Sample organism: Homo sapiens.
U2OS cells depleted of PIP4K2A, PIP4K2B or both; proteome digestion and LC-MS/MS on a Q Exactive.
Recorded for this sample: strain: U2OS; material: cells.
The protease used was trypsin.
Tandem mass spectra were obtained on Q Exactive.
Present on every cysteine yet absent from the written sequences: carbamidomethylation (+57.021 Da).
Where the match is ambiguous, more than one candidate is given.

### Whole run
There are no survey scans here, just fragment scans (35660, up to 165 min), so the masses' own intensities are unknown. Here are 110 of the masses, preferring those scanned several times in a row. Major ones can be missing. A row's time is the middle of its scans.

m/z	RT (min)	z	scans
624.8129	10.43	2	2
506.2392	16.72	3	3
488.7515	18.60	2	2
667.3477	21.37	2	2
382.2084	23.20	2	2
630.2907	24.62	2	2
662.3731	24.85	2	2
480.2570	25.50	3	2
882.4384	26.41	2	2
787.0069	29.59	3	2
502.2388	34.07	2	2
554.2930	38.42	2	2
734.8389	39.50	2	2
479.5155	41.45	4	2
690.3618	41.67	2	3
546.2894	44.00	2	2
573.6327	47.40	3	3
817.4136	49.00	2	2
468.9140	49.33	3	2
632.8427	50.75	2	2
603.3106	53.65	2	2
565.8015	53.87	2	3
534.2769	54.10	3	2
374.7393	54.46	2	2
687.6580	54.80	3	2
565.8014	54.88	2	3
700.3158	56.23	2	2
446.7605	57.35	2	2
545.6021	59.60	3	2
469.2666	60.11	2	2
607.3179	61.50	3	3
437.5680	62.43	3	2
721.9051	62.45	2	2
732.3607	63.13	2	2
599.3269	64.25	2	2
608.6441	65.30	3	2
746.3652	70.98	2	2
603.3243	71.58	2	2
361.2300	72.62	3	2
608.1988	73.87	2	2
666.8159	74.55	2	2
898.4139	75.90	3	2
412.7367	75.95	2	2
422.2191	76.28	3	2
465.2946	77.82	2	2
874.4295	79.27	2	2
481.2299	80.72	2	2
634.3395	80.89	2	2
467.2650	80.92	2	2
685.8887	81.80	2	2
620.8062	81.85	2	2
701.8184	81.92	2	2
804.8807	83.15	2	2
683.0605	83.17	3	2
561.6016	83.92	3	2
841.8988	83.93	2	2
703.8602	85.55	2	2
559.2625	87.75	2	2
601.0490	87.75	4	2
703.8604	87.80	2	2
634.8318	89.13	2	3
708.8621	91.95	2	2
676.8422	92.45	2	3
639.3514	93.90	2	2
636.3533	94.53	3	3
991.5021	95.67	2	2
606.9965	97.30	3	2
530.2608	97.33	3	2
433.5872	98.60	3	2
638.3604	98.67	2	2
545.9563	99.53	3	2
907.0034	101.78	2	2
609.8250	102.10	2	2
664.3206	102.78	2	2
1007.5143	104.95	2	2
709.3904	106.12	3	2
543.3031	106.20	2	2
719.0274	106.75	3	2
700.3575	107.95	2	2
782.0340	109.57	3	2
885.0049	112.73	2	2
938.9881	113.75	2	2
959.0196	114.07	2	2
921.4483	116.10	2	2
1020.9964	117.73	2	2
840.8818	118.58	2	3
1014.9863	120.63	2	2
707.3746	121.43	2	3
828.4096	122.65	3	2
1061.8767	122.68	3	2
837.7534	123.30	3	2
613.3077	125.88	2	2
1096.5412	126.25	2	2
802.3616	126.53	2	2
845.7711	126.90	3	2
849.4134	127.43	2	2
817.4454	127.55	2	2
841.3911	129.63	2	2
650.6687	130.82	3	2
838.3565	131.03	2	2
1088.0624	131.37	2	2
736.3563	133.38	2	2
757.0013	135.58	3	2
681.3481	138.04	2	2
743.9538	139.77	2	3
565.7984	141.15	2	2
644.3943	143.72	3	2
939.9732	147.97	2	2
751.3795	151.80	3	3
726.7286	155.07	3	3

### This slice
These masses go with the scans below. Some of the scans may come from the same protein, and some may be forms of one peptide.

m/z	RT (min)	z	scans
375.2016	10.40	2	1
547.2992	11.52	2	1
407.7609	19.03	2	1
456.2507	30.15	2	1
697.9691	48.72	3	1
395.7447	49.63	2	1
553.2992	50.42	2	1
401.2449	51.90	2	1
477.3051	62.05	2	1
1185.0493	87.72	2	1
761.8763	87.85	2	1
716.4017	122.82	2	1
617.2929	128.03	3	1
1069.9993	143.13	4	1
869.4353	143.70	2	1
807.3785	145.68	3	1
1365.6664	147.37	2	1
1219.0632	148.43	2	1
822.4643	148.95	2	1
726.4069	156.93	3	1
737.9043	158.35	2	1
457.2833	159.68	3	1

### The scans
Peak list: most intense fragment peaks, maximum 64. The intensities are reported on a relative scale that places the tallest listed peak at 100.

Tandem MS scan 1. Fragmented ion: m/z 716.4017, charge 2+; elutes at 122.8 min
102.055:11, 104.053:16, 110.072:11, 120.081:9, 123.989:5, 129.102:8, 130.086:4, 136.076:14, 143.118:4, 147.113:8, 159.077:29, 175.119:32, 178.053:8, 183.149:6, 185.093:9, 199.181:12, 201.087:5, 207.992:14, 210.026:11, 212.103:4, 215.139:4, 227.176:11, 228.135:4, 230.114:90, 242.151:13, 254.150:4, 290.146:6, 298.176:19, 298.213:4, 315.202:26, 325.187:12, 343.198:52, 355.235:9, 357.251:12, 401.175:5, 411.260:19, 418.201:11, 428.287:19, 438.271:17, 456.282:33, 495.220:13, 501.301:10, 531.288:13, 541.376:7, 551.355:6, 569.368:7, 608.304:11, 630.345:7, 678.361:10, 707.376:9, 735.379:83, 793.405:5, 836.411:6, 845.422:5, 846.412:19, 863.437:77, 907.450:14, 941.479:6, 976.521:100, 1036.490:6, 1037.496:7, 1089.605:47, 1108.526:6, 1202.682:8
Ion assignments:
  120.081 imm. F
  159.077 b2
  175.119 y1
  199.181 int. LL-CO
  212.103 b3-H2O
  227.176 int. LL
  230.114 b3
  242.151 int. LQ
  290.146 y2
  298.213 int. ALL
  315.202 a4
  325.187 b4-H2O
  343.198 b4
  355.235 int. LLQ
  401.175 y3-NH3
  418.201 y3
  428.287 a5
  438.271 b5-H2O
  456.282 b5
  531.288 y4
  551.355 b6-H2O
  569.368 b6
  678.361 y5
  735.379 y6
  845.422 y7-H2O
  846.412 y7-NH3
  863.437 y7
  976.521 y8
  1089.605 y9
  1202.682 y10
Proposed sequence: TGALLLQGFIQDR 99%
Source protein: Apoptosis regulator BAX (BAX, Q07812)

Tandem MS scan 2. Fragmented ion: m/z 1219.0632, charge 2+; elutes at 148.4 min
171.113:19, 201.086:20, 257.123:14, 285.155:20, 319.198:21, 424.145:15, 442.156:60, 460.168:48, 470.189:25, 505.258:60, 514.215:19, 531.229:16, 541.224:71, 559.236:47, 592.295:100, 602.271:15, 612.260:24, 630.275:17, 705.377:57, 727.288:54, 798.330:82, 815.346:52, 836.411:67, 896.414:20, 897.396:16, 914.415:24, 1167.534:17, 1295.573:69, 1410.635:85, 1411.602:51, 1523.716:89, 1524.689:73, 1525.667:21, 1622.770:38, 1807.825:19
Ion assignments:
  914.415 b8
  1410.635 y12
  1523.716 y13
Proposed sequence: YSLSPDNHLEDGIMNMANFLR 50%
Source protein: Isoform 5 of Zinc finger protein 385B (ZNF385B, Q569K4-5), if the peptide is right

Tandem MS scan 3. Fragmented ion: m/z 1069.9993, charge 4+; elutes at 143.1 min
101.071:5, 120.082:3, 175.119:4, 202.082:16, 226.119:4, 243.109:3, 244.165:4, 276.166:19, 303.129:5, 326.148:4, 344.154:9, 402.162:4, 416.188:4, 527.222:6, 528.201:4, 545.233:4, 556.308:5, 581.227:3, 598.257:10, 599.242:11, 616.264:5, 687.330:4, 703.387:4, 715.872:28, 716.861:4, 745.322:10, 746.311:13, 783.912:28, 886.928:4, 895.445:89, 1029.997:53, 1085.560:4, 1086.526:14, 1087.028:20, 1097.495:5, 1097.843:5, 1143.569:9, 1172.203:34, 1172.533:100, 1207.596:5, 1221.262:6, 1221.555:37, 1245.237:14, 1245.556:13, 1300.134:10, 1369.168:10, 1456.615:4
Ion assignments:
  101.071 imm. Q
  120.082 imm. F
  175.119 y1
  202.082 b2
  226.119 int. PQ
  243.109 int. GGQ
  276.166 y2
  303.129 b3
  344.154 int. TGGQ
  527.222 b6-H2O
  528.201 b6-NH3
  545.233 b6
  598.257 b7-H2O
  599.242 b7-NH3
  616.264 b7
  715.872 y13++
  745.322 b8-H2O
  746.311 b8-NH3
  886.928 y16-NH3++
  895.445 y16++
  1029.997 y19++
  1086.526 y20++
  1087.028 y20++ M+1
  1172.203 y30+++
  1172.533 y30+++ M+1
Proposed sequence: SNTGGQAFPQCVFDHW[Dioxidation]QILPGDPFDNSSRPSQVVAETR 30%
Source protein: Elongation factor 2 (EEF2, P13639), if the peptide is right

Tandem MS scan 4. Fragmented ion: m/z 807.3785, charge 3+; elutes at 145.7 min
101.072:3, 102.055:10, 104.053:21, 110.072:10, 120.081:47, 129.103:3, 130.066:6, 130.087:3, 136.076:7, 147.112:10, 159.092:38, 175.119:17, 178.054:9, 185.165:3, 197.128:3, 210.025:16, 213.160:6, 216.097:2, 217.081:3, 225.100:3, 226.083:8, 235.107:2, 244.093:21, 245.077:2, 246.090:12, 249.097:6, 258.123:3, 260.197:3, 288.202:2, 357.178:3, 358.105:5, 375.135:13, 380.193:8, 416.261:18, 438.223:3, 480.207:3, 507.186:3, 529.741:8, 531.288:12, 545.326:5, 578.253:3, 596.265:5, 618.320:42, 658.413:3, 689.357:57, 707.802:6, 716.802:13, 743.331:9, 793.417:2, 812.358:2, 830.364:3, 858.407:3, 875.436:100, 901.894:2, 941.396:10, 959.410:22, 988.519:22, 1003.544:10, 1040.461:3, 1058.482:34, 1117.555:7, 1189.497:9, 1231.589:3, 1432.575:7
Ion assignments:
  101.072 imm. Q
  102.055 a1
  104.053 imm. M
  110.072 imm. H
  120.081 imm. F
  159.092 imm. W
  175.119 y1
  216.097 int. NE-CO
  217.081 int. SE
  226.083 int. NE-H2O
  235.107 int. FS
  244.093 int. NE
  246.090 int. MN
  258.123 int. WA
  288.202 y2
  357.178 int. NEI
  375.135 int. MNE
  380.193 b3
  416.261 y3
  438.223 y7++
  480.207 b8++
  529.741 b9++
  531.288 y4
  578.253 b5-H2O
  596.265 b5
  618.320 y5
  689.357 y6
  707.802 b12-H2O++
  716.802 b12++
  743.331 b6
  812.358 b7-H2O
  830.364 b7
  858.407 y7-NH3
  875.436 y7
  901.894 b15++
  941.396 b8-H2O
  959.410 b8
  988.519 y8
  1040.461 b9-H2O
  1058.482 b9
  1117.555 y9
  1231.589 y10
Proposed sequence: ELHSEFSEVMNEIWASDQIR 99%
Source protein: Trifunctional enzyme subunit alpha, mitochondrial (HADHA, P40939)

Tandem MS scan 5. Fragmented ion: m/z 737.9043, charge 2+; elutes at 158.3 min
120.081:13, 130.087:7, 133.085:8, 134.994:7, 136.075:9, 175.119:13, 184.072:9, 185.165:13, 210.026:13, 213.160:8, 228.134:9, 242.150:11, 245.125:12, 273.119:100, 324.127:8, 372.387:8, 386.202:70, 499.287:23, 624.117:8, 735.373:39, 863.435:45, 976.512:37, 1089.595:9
Compared with scan 1, the neutral mass is about 43.01 Da heavier. The peaks in common include that scan's y1, y6, y7, y8 and y9. Shifted by that mass: scan 1's b3 to 273.119, b4 to 386.202, b5 to 499.287.
Ion assignments:
  120.081 imm. F
  175.119 y1
  184.072 b2-H2O
  242.150 int. LQ
  245.125 a3
  273.119 b3
  386.202 b4
  499.287 b5
  735.373 y6
  863.435 y7
  976.512 y8
  1089.595 y9
Proposed sequence: [Carbamyl]-TGALLLQGFIQDR 90%
Source protein: Apoptosis regulator BAX (BAX, Q07812)

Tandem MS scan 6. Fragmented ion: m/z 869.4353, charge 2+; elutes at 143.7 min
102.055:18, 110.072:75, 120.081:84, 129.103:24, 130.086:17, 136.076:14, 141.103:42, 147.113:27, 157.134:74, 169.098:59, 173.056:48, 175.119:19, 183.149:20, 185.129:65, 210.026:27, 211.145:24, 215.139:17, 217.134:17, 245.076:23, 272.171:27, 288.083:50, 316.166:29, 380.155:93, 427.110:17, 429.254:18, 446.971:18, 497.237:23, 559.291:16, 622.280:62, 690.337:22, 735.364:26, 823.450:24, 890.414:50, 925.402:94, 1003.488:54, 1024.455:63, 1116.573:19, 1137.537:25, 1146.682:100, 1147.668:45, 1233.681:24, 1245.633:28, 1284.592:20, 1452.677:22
Ion assignments:
  102.055 imm. E
  110.072 imm. H
  175.119 y1
  380.155 b3
  559.291 y5
  622.280 b5
  690.337 y6
  735.364 b6
  890.414 y8
  1003.488 y9
  1116.573 y10
  1245.633 y11
Proposed sequence: [Acetyl]-AEHLELLAEMPMVGR 99%
Source protein: Protein phosphatase 1 regulatory subunit 16A (PPP1R16A, Q96I34)

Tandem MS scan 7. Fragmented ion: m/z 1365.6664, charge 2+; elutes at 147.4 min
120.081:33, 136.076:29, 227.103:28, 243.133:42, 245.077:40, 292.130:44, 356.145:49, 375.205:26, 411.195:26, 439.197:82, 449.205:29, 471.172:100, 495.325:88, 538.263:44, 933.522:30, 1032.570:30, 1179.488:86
Ion assignments:
  120.081 imm. F
  136.076 imm. Y
  227.103 int. PE
  243.133 y2-H2O
  245.077 int. ED
  292.130 b3
  356.145 int. PEE
  439.197 b4
  449.205 int. DYGL
  471.172 int. PEED
  538.263 b5
  933.522 b9
  1032.570 b10
  1179.488 y10
Proposed sequence: YGAFVKPAVVTVGDFPEEDYGLDEI 90%
Source protein: Tubulin-folding cofactor B (TBCB, Q99426)

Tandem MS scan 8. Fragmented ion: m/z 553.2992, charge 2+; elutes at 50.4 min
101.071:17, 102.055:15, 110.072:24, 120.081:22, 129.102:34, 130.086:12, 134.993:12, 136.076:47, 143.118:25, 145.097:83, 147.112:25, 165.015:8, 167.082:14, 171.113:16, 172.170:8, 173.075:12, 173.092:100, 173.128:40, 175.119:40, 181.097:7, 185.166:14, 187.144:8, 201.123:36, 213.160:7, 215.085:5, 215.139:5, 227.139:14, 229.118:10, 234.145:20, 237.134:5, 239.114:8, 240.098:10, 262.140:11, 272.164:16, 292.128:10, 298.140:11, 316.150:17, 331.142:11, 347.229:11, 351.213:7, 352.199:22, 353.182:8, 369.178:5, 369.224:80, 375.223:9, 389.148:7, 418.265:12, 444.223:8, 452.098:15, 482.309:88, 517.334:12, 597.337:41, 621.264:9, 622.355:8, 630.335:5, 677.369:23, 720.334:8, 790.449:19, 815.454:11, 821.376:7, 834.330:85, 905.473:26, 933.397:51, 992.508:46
Ion assignments:
  129.102 y1-H2O
  130.086 y1-NH3
  147.112 y1
  173.128 a2
  201.123 b2
  234.145 y2
  298.140 b3-H2O
  316.150 b3
  331.142 int. CVA
  347.229 y3
  389.148 int. DLC
  418.265 y4
  517.334 y5
  677.369 y6
  790.449 y7
  905.473 y8
  992.508 y9
Proposed sequence: ISDLCVALSK 99%
Source protein: Ubiquitin carboxyl-terminal hydrolase 11 (USP11, P51784)

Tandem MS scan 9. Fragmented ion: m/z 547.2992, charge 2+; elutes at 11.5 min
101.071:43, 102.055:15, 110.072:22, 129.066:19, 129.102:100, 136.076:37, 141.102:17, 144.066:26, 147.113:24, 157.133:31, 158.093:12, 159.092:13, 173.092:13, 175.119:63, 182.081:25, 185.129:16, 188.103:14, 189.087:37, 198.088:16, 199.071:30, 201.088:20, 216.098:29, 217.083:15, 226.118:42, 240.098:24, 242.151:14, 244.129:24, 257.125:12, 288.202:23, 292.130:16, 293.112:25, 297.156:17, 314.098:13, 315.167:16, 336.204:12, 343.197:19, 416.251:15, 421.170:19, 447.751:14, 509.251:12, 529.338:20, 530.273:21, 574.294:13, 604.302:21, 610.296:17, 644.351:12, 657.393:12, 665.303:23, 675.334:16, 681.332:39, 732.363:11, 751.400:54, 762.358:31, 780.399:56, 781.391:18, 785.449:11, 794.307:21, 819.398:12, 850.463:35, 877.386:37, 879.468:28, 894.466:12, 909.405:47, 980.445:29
Ion assignments:
  101.071 imm. Q
  102.055 imm. E
  129.102 y1-H2O
  136.076 imm. Y
  147.113 y1
  226.118 b2-H2O
  244.129 b2
  343.197 b3
  751.400 y6
  850.463 y7
Proposed sequence: DKVYEQLAK 90%
Source protein: Protein UXT (UXT, Q9UBK9)

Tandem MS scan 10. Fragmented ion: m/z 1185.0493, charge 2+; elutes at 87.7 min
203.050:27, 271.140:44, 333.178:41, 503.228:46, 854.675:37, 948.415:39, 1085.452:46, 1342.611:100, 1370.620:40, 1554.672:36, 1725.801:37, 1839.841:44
Ion assignments:
  271.140 int. NGV
  333.178 y3
  948.415 y8
  1370.620 y12
  1725.801 y16
Proposed sequence: MENGVLGNALEGVHVEEEEGEK 60%
Source protein: Nuclear autoantigenic sperm protein (NASP, P49321), if the peptide is right

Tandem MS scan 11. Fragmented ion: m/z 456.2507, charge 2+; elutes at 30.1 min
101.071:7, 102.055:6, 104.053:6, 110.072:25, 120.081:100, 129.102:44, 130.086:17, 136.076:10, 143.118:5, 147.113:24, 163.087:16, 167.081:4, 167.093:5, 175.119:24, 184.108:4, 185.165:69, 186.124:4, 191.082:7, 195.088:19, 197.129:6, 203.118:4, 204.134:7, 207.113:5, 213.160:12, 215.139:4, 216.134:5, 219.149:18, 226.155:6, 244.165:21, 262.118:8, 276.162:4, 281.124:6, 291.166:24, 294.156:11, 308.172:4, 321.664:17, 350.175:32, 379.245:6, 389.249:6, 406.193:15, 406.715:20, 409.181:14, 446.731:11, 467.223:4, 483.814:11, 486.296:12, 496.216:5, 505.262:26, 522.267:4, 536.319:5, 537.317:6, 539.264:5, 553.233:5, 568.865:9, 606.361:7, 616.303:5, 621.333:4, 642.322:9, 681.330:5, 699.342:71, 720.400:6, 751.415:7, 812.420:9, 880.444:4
Ion assignments:
  120.081 imm. F
  129.102 y1-H2O
  130.086 y1-NH3
  136.076 imm. Y
  147.113 y1
  185.165 a2
  186.124 y2-H2O
  204.134 y2
  213.160 b2
  321.664 y6++
  350.175 y7++
  406.715 y8++
  642.322 y6
  699.342 y7
  812.420 y8
Proposed sequence: VLGYGAFGK 45%
Source protein: Vascular endothelial growth factor receptor 3 (FLT4, P35916), if the peptide is right

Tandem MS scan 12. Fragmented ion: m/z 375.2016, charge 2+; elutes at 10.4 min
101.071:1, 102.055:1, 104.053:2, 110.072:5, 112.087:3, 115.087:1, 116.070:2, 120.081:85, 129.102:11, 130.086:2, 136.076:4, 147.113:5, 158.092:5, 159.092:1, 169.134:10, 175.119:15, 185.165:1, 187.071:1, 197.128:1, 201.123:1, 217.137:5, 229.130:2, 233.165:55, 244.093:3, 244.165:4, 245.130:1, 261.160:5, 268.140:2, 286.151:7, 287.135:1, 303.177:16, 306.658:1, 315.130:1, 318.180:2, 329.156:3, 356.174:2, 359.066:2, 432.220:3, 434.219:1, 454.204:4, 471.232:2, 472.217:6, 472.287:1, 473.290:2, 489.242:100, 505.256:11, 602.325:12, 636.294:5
Ion assignments:
  102.055 imm. E
  112.087 imm. R-NH3
  120.081 imm. F
  158.092 y1-NH3
  175.119 y1
  187.071 int. GE
  229.130 y2-NH3
  233.165 a2
  244.093 int. GEG
  261.160 b2
  286.151 y3-NH3
  303.177 y3
  315.130 int. GEGA
  318.180 b3
  432.220 y4
  471.232 y5-H2O
  472.217 y5-NH3
  489.242 y5
  602.325 y6
Proposed sequence: FIGEGAR 99%
Source protein: 26S proteasome regulatory subunit 8 (PSMC5, P62195)

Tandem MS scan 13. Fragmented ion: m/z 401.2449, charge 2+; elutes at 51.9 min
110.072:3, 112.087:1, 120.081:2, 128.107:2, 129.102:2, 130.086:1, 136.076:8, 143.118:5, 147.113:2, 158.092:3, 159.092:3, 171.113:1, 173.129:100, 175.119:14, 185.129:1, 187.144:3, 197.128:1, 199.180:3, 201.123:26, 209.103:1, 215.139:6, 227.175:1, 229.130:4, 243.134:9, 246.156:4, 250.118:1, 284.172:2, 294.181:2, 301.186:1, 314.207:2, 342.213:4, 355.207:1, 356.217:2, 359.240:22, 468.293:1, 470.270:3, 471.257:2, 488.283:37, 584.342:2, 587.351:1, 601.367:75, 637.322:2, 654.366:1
Ion assignments:
  112.087 imm. R-NH3
  158.092 y1-NH3
  173.129 a2
  175.119 y1
  185.129 int. LA
  199.180 int. LL-CO
  201.123 b2
  215.139 int. LE-CO
  227.175 int. LL
  229.130 y2-NH3
  243.134 int. LE
  246.156 y2
  301.186 y5++
  314.207 b3
  342.213 y3-NH3
  356.217 int. LLE
  359.240 y3
  470.270 y4-H2O
  471.257 y4-NH3
  488.283 y4
  584.342 y5-NH3
  601.367 y5
Proposed sequence: SLLELAR 99%
Source protein: Nuclear autoantigenic sperm protein (NASP, P49321)

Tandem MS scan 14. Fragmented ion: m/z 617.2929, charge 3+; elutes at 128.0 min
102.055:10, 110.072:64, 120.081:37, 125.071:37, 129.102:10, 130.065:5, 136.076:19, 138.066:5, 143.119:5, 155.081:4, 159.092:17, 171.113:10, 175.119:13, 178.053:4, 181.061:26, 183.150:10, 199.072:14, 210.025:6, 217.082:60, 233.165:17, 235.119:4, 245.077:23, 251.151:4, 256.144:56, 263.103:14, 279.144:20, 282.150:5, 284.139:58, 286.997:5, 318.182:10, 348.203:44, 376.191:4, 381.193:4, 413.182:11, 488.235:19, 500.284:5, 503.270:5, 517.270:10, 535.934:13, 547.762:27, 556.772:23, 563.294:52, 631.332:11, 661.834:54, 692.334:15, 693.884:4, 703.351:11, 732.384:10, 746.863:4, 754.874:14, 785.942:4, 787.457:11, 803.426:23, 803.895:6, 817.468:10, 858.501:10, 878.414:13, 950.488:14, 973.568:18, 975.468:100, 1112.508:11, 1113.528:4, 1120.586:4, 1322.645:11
Ion assignments:
  102.055 imm. E
  110.072 imm. H
  120.081 imm. F
  155.081 int. PG
  159.092 imm. W
  175.119 y1
  217.082 a2
  235.119 int. HP
  245.077 b2
  251.151 int. IH
  256.144 int. PW-CO
  282.150 y5++
  284.139 int. PW
  348.203 int. PIH
  381.193 int. PWP
  413.182 int. EPW
  488.235 y8++
  535.934 y13+++
  547.762 y9-H2O++
  556.772 y9++
  563.294 y5
  631.332 int. PWPIH
  661.834 y11++
  692.334 y6
  754.874 y12++
  878.414 y7
  975.468 y8
Proposed sequence: DEPWPIHPWEPGSFR 99%
Source protein: Large ribosomal subunit protein uL3m (MRPL3, P09001)

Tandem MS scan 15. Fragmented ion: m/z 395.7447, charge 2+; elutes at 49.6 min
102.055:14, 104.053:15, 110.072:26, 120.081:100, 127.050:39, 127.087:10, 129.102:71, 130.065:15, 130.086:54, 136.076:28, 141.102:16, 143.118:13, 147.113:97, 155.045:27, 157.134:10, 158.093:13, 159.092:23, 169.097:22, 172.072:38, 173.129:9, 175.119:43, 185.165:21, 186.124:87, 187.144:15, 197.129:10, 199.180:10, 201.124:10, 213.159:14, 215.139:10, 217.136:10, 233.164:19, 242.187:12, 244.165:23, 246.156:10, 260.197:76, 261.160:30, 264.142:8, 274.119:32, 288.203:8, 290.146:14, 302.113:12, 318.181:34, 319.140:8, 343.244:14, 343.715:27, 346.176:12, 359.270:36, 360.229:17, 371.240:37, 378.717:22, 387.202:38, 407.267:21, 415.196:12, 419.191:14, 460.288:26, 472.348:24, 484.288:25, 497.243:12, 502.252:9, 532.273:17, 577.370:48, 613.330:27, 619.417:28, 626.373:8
Ion assignments:
  120.081 imm. F
  129.102 y1-H2O
  130.086 y1-NH3
  147.113 y1
  155.045 b2-NH3
  172.072 b2
  242.187 y2-H2O
  260.197 y2
  302.113 b3-NH3
  319.140 b3
  360.229 int. FLV
  415.196 b4-NH3
  472.348 y4
  619.417 y5
Proposed sequence: GNFLVLK 98%
Source protein: Zinc phosphodiesterase ELAC protein 2 (ELAC2, Q9BQ52)

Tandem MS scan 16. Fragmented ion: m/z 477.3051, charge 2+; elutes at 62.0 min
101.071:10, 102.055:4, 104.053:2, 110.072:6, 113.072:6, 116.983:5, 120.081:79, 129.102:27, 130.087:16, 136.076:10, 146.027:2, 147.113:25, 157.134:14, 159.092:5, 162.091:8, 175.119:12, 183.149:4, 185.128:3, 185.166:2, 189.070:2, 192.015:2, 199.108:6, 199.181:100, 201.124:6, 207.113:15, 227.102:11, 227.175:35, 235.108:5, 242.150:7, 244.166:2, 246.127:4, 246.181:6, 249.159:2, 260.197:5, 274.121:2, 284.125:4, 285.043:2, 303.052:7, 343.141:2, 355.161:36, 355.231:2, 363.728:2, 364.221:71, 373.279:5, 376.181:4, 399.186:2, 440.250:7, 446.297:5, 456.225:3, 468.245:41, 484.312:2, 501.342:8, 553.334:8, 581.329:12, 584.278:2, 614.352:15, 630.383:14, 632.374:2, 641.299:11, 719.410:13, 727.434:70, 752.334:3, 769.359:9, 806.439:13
Ion assignments:
  101.071 imm. Q
  102.055 imm. E
  129.102 y1-H2O
  130.087 y1-NH3
  147.113 y1
  199.108 int. PE-CO
  199.181 a2
  227.102 int. PE
  227.175 b2
  242.150 int. QL
  260.197 y2
  355.161 int. PEQ
  355.231 int. QLI
  364.221 y6++
  373.279 y3
  468.245 int. LPEQ
  484.312 y4-NH3
  501.342 y4
  553.334 a5
  581.329 b5
  630.383 y5
  727.434 y6
Proposed sequence: LLPEQLIK 98%
Source protein: Nuclear pore complex protein Nup205 (NUP205, Q92621) (or a close relative)

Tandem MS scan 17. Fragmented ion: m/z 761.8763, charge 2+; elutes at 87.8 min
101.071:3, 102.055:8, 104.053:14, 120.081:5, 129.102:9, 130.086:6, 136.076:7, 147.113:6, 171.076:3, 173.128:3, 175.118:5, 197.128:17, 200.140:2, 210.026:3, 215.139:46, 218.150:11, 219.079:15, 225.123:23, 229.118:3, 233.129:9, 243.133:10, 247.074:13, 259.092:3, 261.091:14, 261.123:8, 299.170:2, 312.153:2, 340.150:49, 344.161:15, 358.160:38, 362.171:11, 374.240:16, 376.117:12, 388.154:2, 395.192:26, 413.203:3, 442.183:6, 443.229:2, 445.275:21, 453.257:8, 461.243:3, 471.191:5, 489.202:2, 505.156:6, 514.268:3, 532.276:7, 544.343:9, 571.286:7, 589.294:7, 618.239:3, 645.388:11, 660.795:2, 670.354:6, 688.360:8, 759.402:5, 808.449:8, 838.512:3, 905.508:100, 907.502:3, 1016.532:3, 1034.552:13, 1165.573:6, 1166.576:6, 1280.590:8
Ion assignments:
  102.055 a1
  104.053 imm. M
  129.102 y1-H2O
  130.086 y1-NH3
  136.076 imm. Y
  147.113 y1
  200.140 y2-H2O
  215.139 a2
  218.150 y2
  219.079 int. DM-CO
  225.123 b2-H2O
  229.118 int. LD
  233.129 int. PY-CO
  243.133 b2
  247.074 int. DM
  261.091 int. ME
  261.123 int. PY
  299.170 int. AGVA
  340.150 b3-H2O
  344.161 int. PYT-H2O
  358.160 b3
  362.171 int. PYT
  374.240 y4
  376.117 int. DME
  445.275 y5
  453.257 y9++
  471.191 b4-H2O
  489.202 b4
  532.276 int. PYTVA
  544.343 y6
  589.294 int. PYTVAG
  618.239 b5
  645.388 y7
  688.360 y13-H2O++
  808.449 y8
  905.508 y9
  1016.532 y10-H2O
  1034.552 y10
  1165.573 y11
  1166.576 y11 M+1
Proposed sequence: ELDMEPYTVAGVAK 99%
Source protein: Ubiquitin carboxyl-terminal hydrolase 9X (USP9X, Q93008)

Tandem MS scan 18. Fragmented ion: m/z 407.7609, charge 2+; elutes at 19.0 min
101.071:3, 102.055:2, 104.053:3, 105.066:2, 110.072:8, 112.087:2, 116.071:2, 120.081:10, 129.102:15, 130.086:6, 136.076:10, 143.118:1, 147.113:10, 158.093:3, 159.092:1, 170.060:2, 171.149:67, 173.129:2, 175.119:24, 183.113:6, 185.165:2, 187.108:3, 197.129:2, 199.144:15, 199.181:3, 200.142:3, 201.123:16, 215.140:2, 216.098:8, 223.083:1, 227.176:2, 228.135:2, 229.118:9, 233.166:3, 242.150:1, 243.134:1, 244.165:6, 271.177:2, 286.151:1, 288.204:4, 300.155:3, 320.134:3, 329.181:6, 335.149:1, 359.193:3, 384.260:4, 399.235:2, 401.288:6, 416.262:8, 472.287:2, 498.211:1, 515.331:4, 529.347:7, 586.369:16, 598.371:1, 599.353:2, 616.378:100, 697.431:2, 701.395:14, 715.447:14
Ion assignments:
  101.071 imm. Q
  112.087 imm. R-NH3
  158.093 y1-NH3
  171.149 a2
  175.119 y1
  187.108 int. VS
  199.144 b2
  199.181 int. LI-CO
  216.098 int. SQ
  227.176 int. LI
  242.150 int. QL
  271.177 y2-NH3
  288.204 y2
  329.181 int. SQL
  384.260 y3-NH3
  401.288 y3
  529.347 y4
  598.371 y5-H2O
  599.353 y5-NH3
  616.378 y5
  697.431 y6-H2O
  715.447 y6
Proposed sequence: VVSQLIR 90% / VVSQLLR 10%
These differ only by I and L, which have the same mass.
Source protein: Ubiquitin carboxyl-terminal hydrolase 9X (USP9X, Q93008) (or a close relative)

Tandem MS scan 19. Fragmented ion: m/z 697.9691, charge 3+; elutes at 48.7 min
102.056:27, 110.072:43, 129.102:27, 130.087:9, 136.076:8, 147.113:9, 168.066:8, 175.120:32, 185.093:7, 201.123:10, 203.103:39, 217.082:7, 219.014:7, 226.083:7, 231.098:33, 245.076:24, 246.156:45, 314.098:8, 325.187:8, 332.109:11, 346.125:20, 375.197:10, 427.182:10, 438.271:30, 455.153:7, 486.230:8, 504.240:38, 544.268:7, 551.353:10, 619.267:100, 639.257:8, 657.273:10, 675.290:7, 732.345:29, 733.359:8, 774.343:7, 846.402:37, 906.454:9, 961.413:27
Ion assignments:
  102.056 imm. E
  175.120 y1
  201.123 int. SL
  203.103 a2
  217.082 int. ES
  231.098 b2
  245.076 int. ED
  246.156 y2
  314.098 int. DES-H2O
  332.109 int. DES
  346.125 b3
  375.197 y3
  486.230 y4-H2O
  504.240 y4
  619.267 y5
  657.273 b6-H2O
  675.290 b6
  732.345 y6
  774.343 b7
  846.402 y7
  961.413 y8
Proposed sequence: TEDESLVENNDNIDEEAR 99%
Source protein: Nuclear autoantigenic sperm protein (NASP, P49321)

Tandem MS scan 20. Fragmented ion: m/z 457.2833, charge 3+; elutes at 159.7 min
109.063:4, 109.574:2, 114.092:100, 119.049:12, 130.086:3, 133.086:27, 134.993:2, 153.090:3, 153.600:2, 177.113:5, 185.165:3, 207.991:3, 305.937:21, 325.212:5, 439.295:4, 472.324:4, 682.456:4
Ion assignments:
  130.086 y1-NH3
  682.456 b6
Proposed sequence: LLRVLSVEAIEK 60%
Source protein: Protein SPATA31F1 (SPATA31F1, Q6ZU69) (or a close relative), if the peptide is right

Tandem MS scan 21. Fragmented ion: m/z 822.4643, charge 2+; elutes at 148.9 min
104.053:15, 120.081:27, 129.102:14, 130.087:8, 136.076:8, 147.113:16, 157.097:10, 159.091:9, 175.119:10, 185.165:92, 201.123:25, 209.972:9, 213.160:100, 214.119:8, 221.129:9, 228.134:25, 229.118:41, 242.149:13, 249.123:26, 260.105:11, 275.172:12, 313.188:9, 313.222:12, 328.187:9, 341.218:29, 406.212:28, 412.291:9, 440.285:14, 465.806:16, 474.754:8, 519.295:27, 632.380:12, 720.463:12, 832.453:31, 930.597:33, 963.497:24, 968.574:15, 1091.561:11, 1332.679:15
Ion assignments:
  104.053 imm. M
  129.102 y1-H2O
  130.087 y1-NH3
  147.113 y1
  157.097 int. VG
  185.165 a2
  213.160 b2
  228.134 int. VGA
  242.149 int. LQ
  260.105 int. QM
  275.172 y2
  313.188 int. ALQ
  341.218 int. VGAL
  406.212 y3
  412.291 a5
  440.285 b5
  519.295 y4
  632.380 y5
  832.453 y7
  963.497 y8
  1091.561 y9
Proposed sequence: IVVGALQMAEILMQK 99%
Source protein: E3 ubiquitin-protein ligase TRIP12 (TRIP12, Q14669)

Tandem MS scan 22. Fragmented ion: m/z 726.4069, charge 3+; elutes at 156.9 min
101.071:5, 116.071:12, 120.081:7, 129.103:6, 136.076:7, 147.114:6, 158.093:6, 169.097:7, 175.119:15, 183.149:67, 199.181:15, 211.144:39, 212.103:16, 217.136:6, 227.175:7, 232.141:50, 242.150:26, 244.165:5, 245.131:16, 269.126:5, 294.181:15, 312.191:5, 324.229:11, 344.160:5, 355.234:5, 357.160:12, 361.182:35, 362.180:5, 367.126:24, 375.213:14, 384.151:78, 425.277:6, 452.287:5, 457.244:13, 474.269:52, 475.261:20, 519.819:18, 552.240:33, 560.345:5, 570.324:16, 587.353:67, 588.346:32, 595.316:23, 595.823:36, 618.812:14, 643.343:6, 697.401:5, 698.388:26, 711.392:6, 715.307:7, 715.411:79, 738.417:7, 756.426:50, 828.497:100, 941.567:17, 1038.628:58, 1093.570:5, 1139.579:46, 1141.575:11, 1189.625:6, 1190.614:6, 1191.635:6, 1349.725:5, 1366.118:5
Ion assignments:
  101.071 imm. Q
  136.076 imm. Y
  158.093 y1-NH3
  169.097 int. PA
  175.119 y1
  183.149 a2
  199.181 int. IL-CO
  211.144 b2
  212.103 int. PN
  227.175 int. IL
  232.141 y2
  242.150 int. LQ
  269.126 int. PNG
  294.181 y5++
  312.191 int. PLT
  324.229 b3
  344.160 y3-NH3
  355.234 int. ILQ
  361.182 y3
  384.151 int. PNGD
  425.277 b4
  452.287 int. PILQ
  457.244 y4-NH3
  474.269 y4
  519.819 y9++
  552.240 int. PAPNGD
  560.345 a5
  570.324 b5-H2O
  587.353 y5
  588.346 b5
  643.343 int. PLTYPA
  697.401 y6-H2O
  698.388 y6-NH3
  711.392 y13++
  715.411 y6
  738.417 b7-H2O
  756.426 b7
  828.497 y7
  1038.628 y9
  1139.579 b11
  1349.725 b13
Proposed sequence: LPLTYPAPNGDPILQLLEGR 99%
Source protein: Protein unc-13 homolog D (UNC13D, Q70J99)

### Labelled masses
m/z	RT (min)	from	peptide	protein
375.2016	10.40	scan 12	FIGEGAR	PSMC5
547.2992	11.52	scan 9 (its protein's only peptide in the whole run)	DKVYEQLAK	UXT (rests on one peptide)
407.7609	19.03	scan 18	VVSQLIR	USP9X (or a close relative)
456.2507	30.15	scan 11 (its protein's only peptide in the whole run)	VLGYGAFGK (only a guess)	FLT4, if the peptide is right (rests on one peptide)
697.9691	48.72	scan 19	TEDESLVENNDNIDEEAR	NASP
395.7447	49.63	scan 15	GNFLVLK	ELAC2
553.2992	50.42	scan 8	ISDLCVALSK	USP11
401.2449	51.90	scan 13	SLLELAR	NASP
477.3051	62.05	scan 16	LLPEQLIK	NUP205 (or a close relative)
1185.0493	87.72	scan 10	MENGVLGNALEGVHVEEEEGEK (uncertain)	NASP, if the peptide is right
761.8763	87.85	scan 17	ELDMEPYTVAGVAK	USP9X
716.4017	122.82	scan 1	TGALLLQGFIQDR	BAX
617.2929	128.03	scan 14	DEPWPIHPWEPGSFR	MRPL3
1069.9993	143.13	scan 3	SNTGGQAFPQCVFDHW[Dioxidation]QILPGDPFDNSSRPSQVVAETR (only a guess)	EEF2, if the peptide is right
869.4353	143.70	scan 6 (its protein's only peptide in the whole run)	[Acetyl]-AEHLELLAEMPMVGR	PPP1R16A (rests on one peptide)
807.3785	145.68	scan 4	ELHSEFSEVMNEIWASDQIR	HADHA
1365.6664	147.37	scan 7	YGAFVKPAVVTVGDFPEEDYGLDEI	TBCB
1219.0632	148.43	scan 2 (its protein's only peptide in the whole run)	YSLSPDNHLEDGIMNMANFLR (uncertain)	ZNF385B, if the peptide is right (rests on one peptide)
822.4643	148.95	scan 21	IVVGALQMAEILMQK	TRIP12
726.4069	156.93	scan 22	LPLTYPAPNGDPILQLLEGR	UNC13D
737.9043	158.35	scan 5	[Carbamyl]-TGALLLQGFIQDR	BAX
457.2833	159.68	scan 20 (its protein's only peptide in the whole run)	LLRVLSVEAIEK (uncertain)	SPATA31F1 (or a close relative), if the peptide is right (rests on one peptide)

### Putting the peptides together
- Scans 13 and 19: 2 peptides of Nuclear autoantigenic sperm protein (NASP, P49321). These scans cover residues 94-100 and 123-140 of its 788 residues. Scan 10 may belong here too.
- Scans 17 and 18: 2 peptides of Ubiquitin carboxyl-terminal hydrolase 9X (USP9X, Q93008). These scans cover residues 1821-1834 and 2231-2237 of its 2554 residues. 1 of the peptides could also come from a close relative.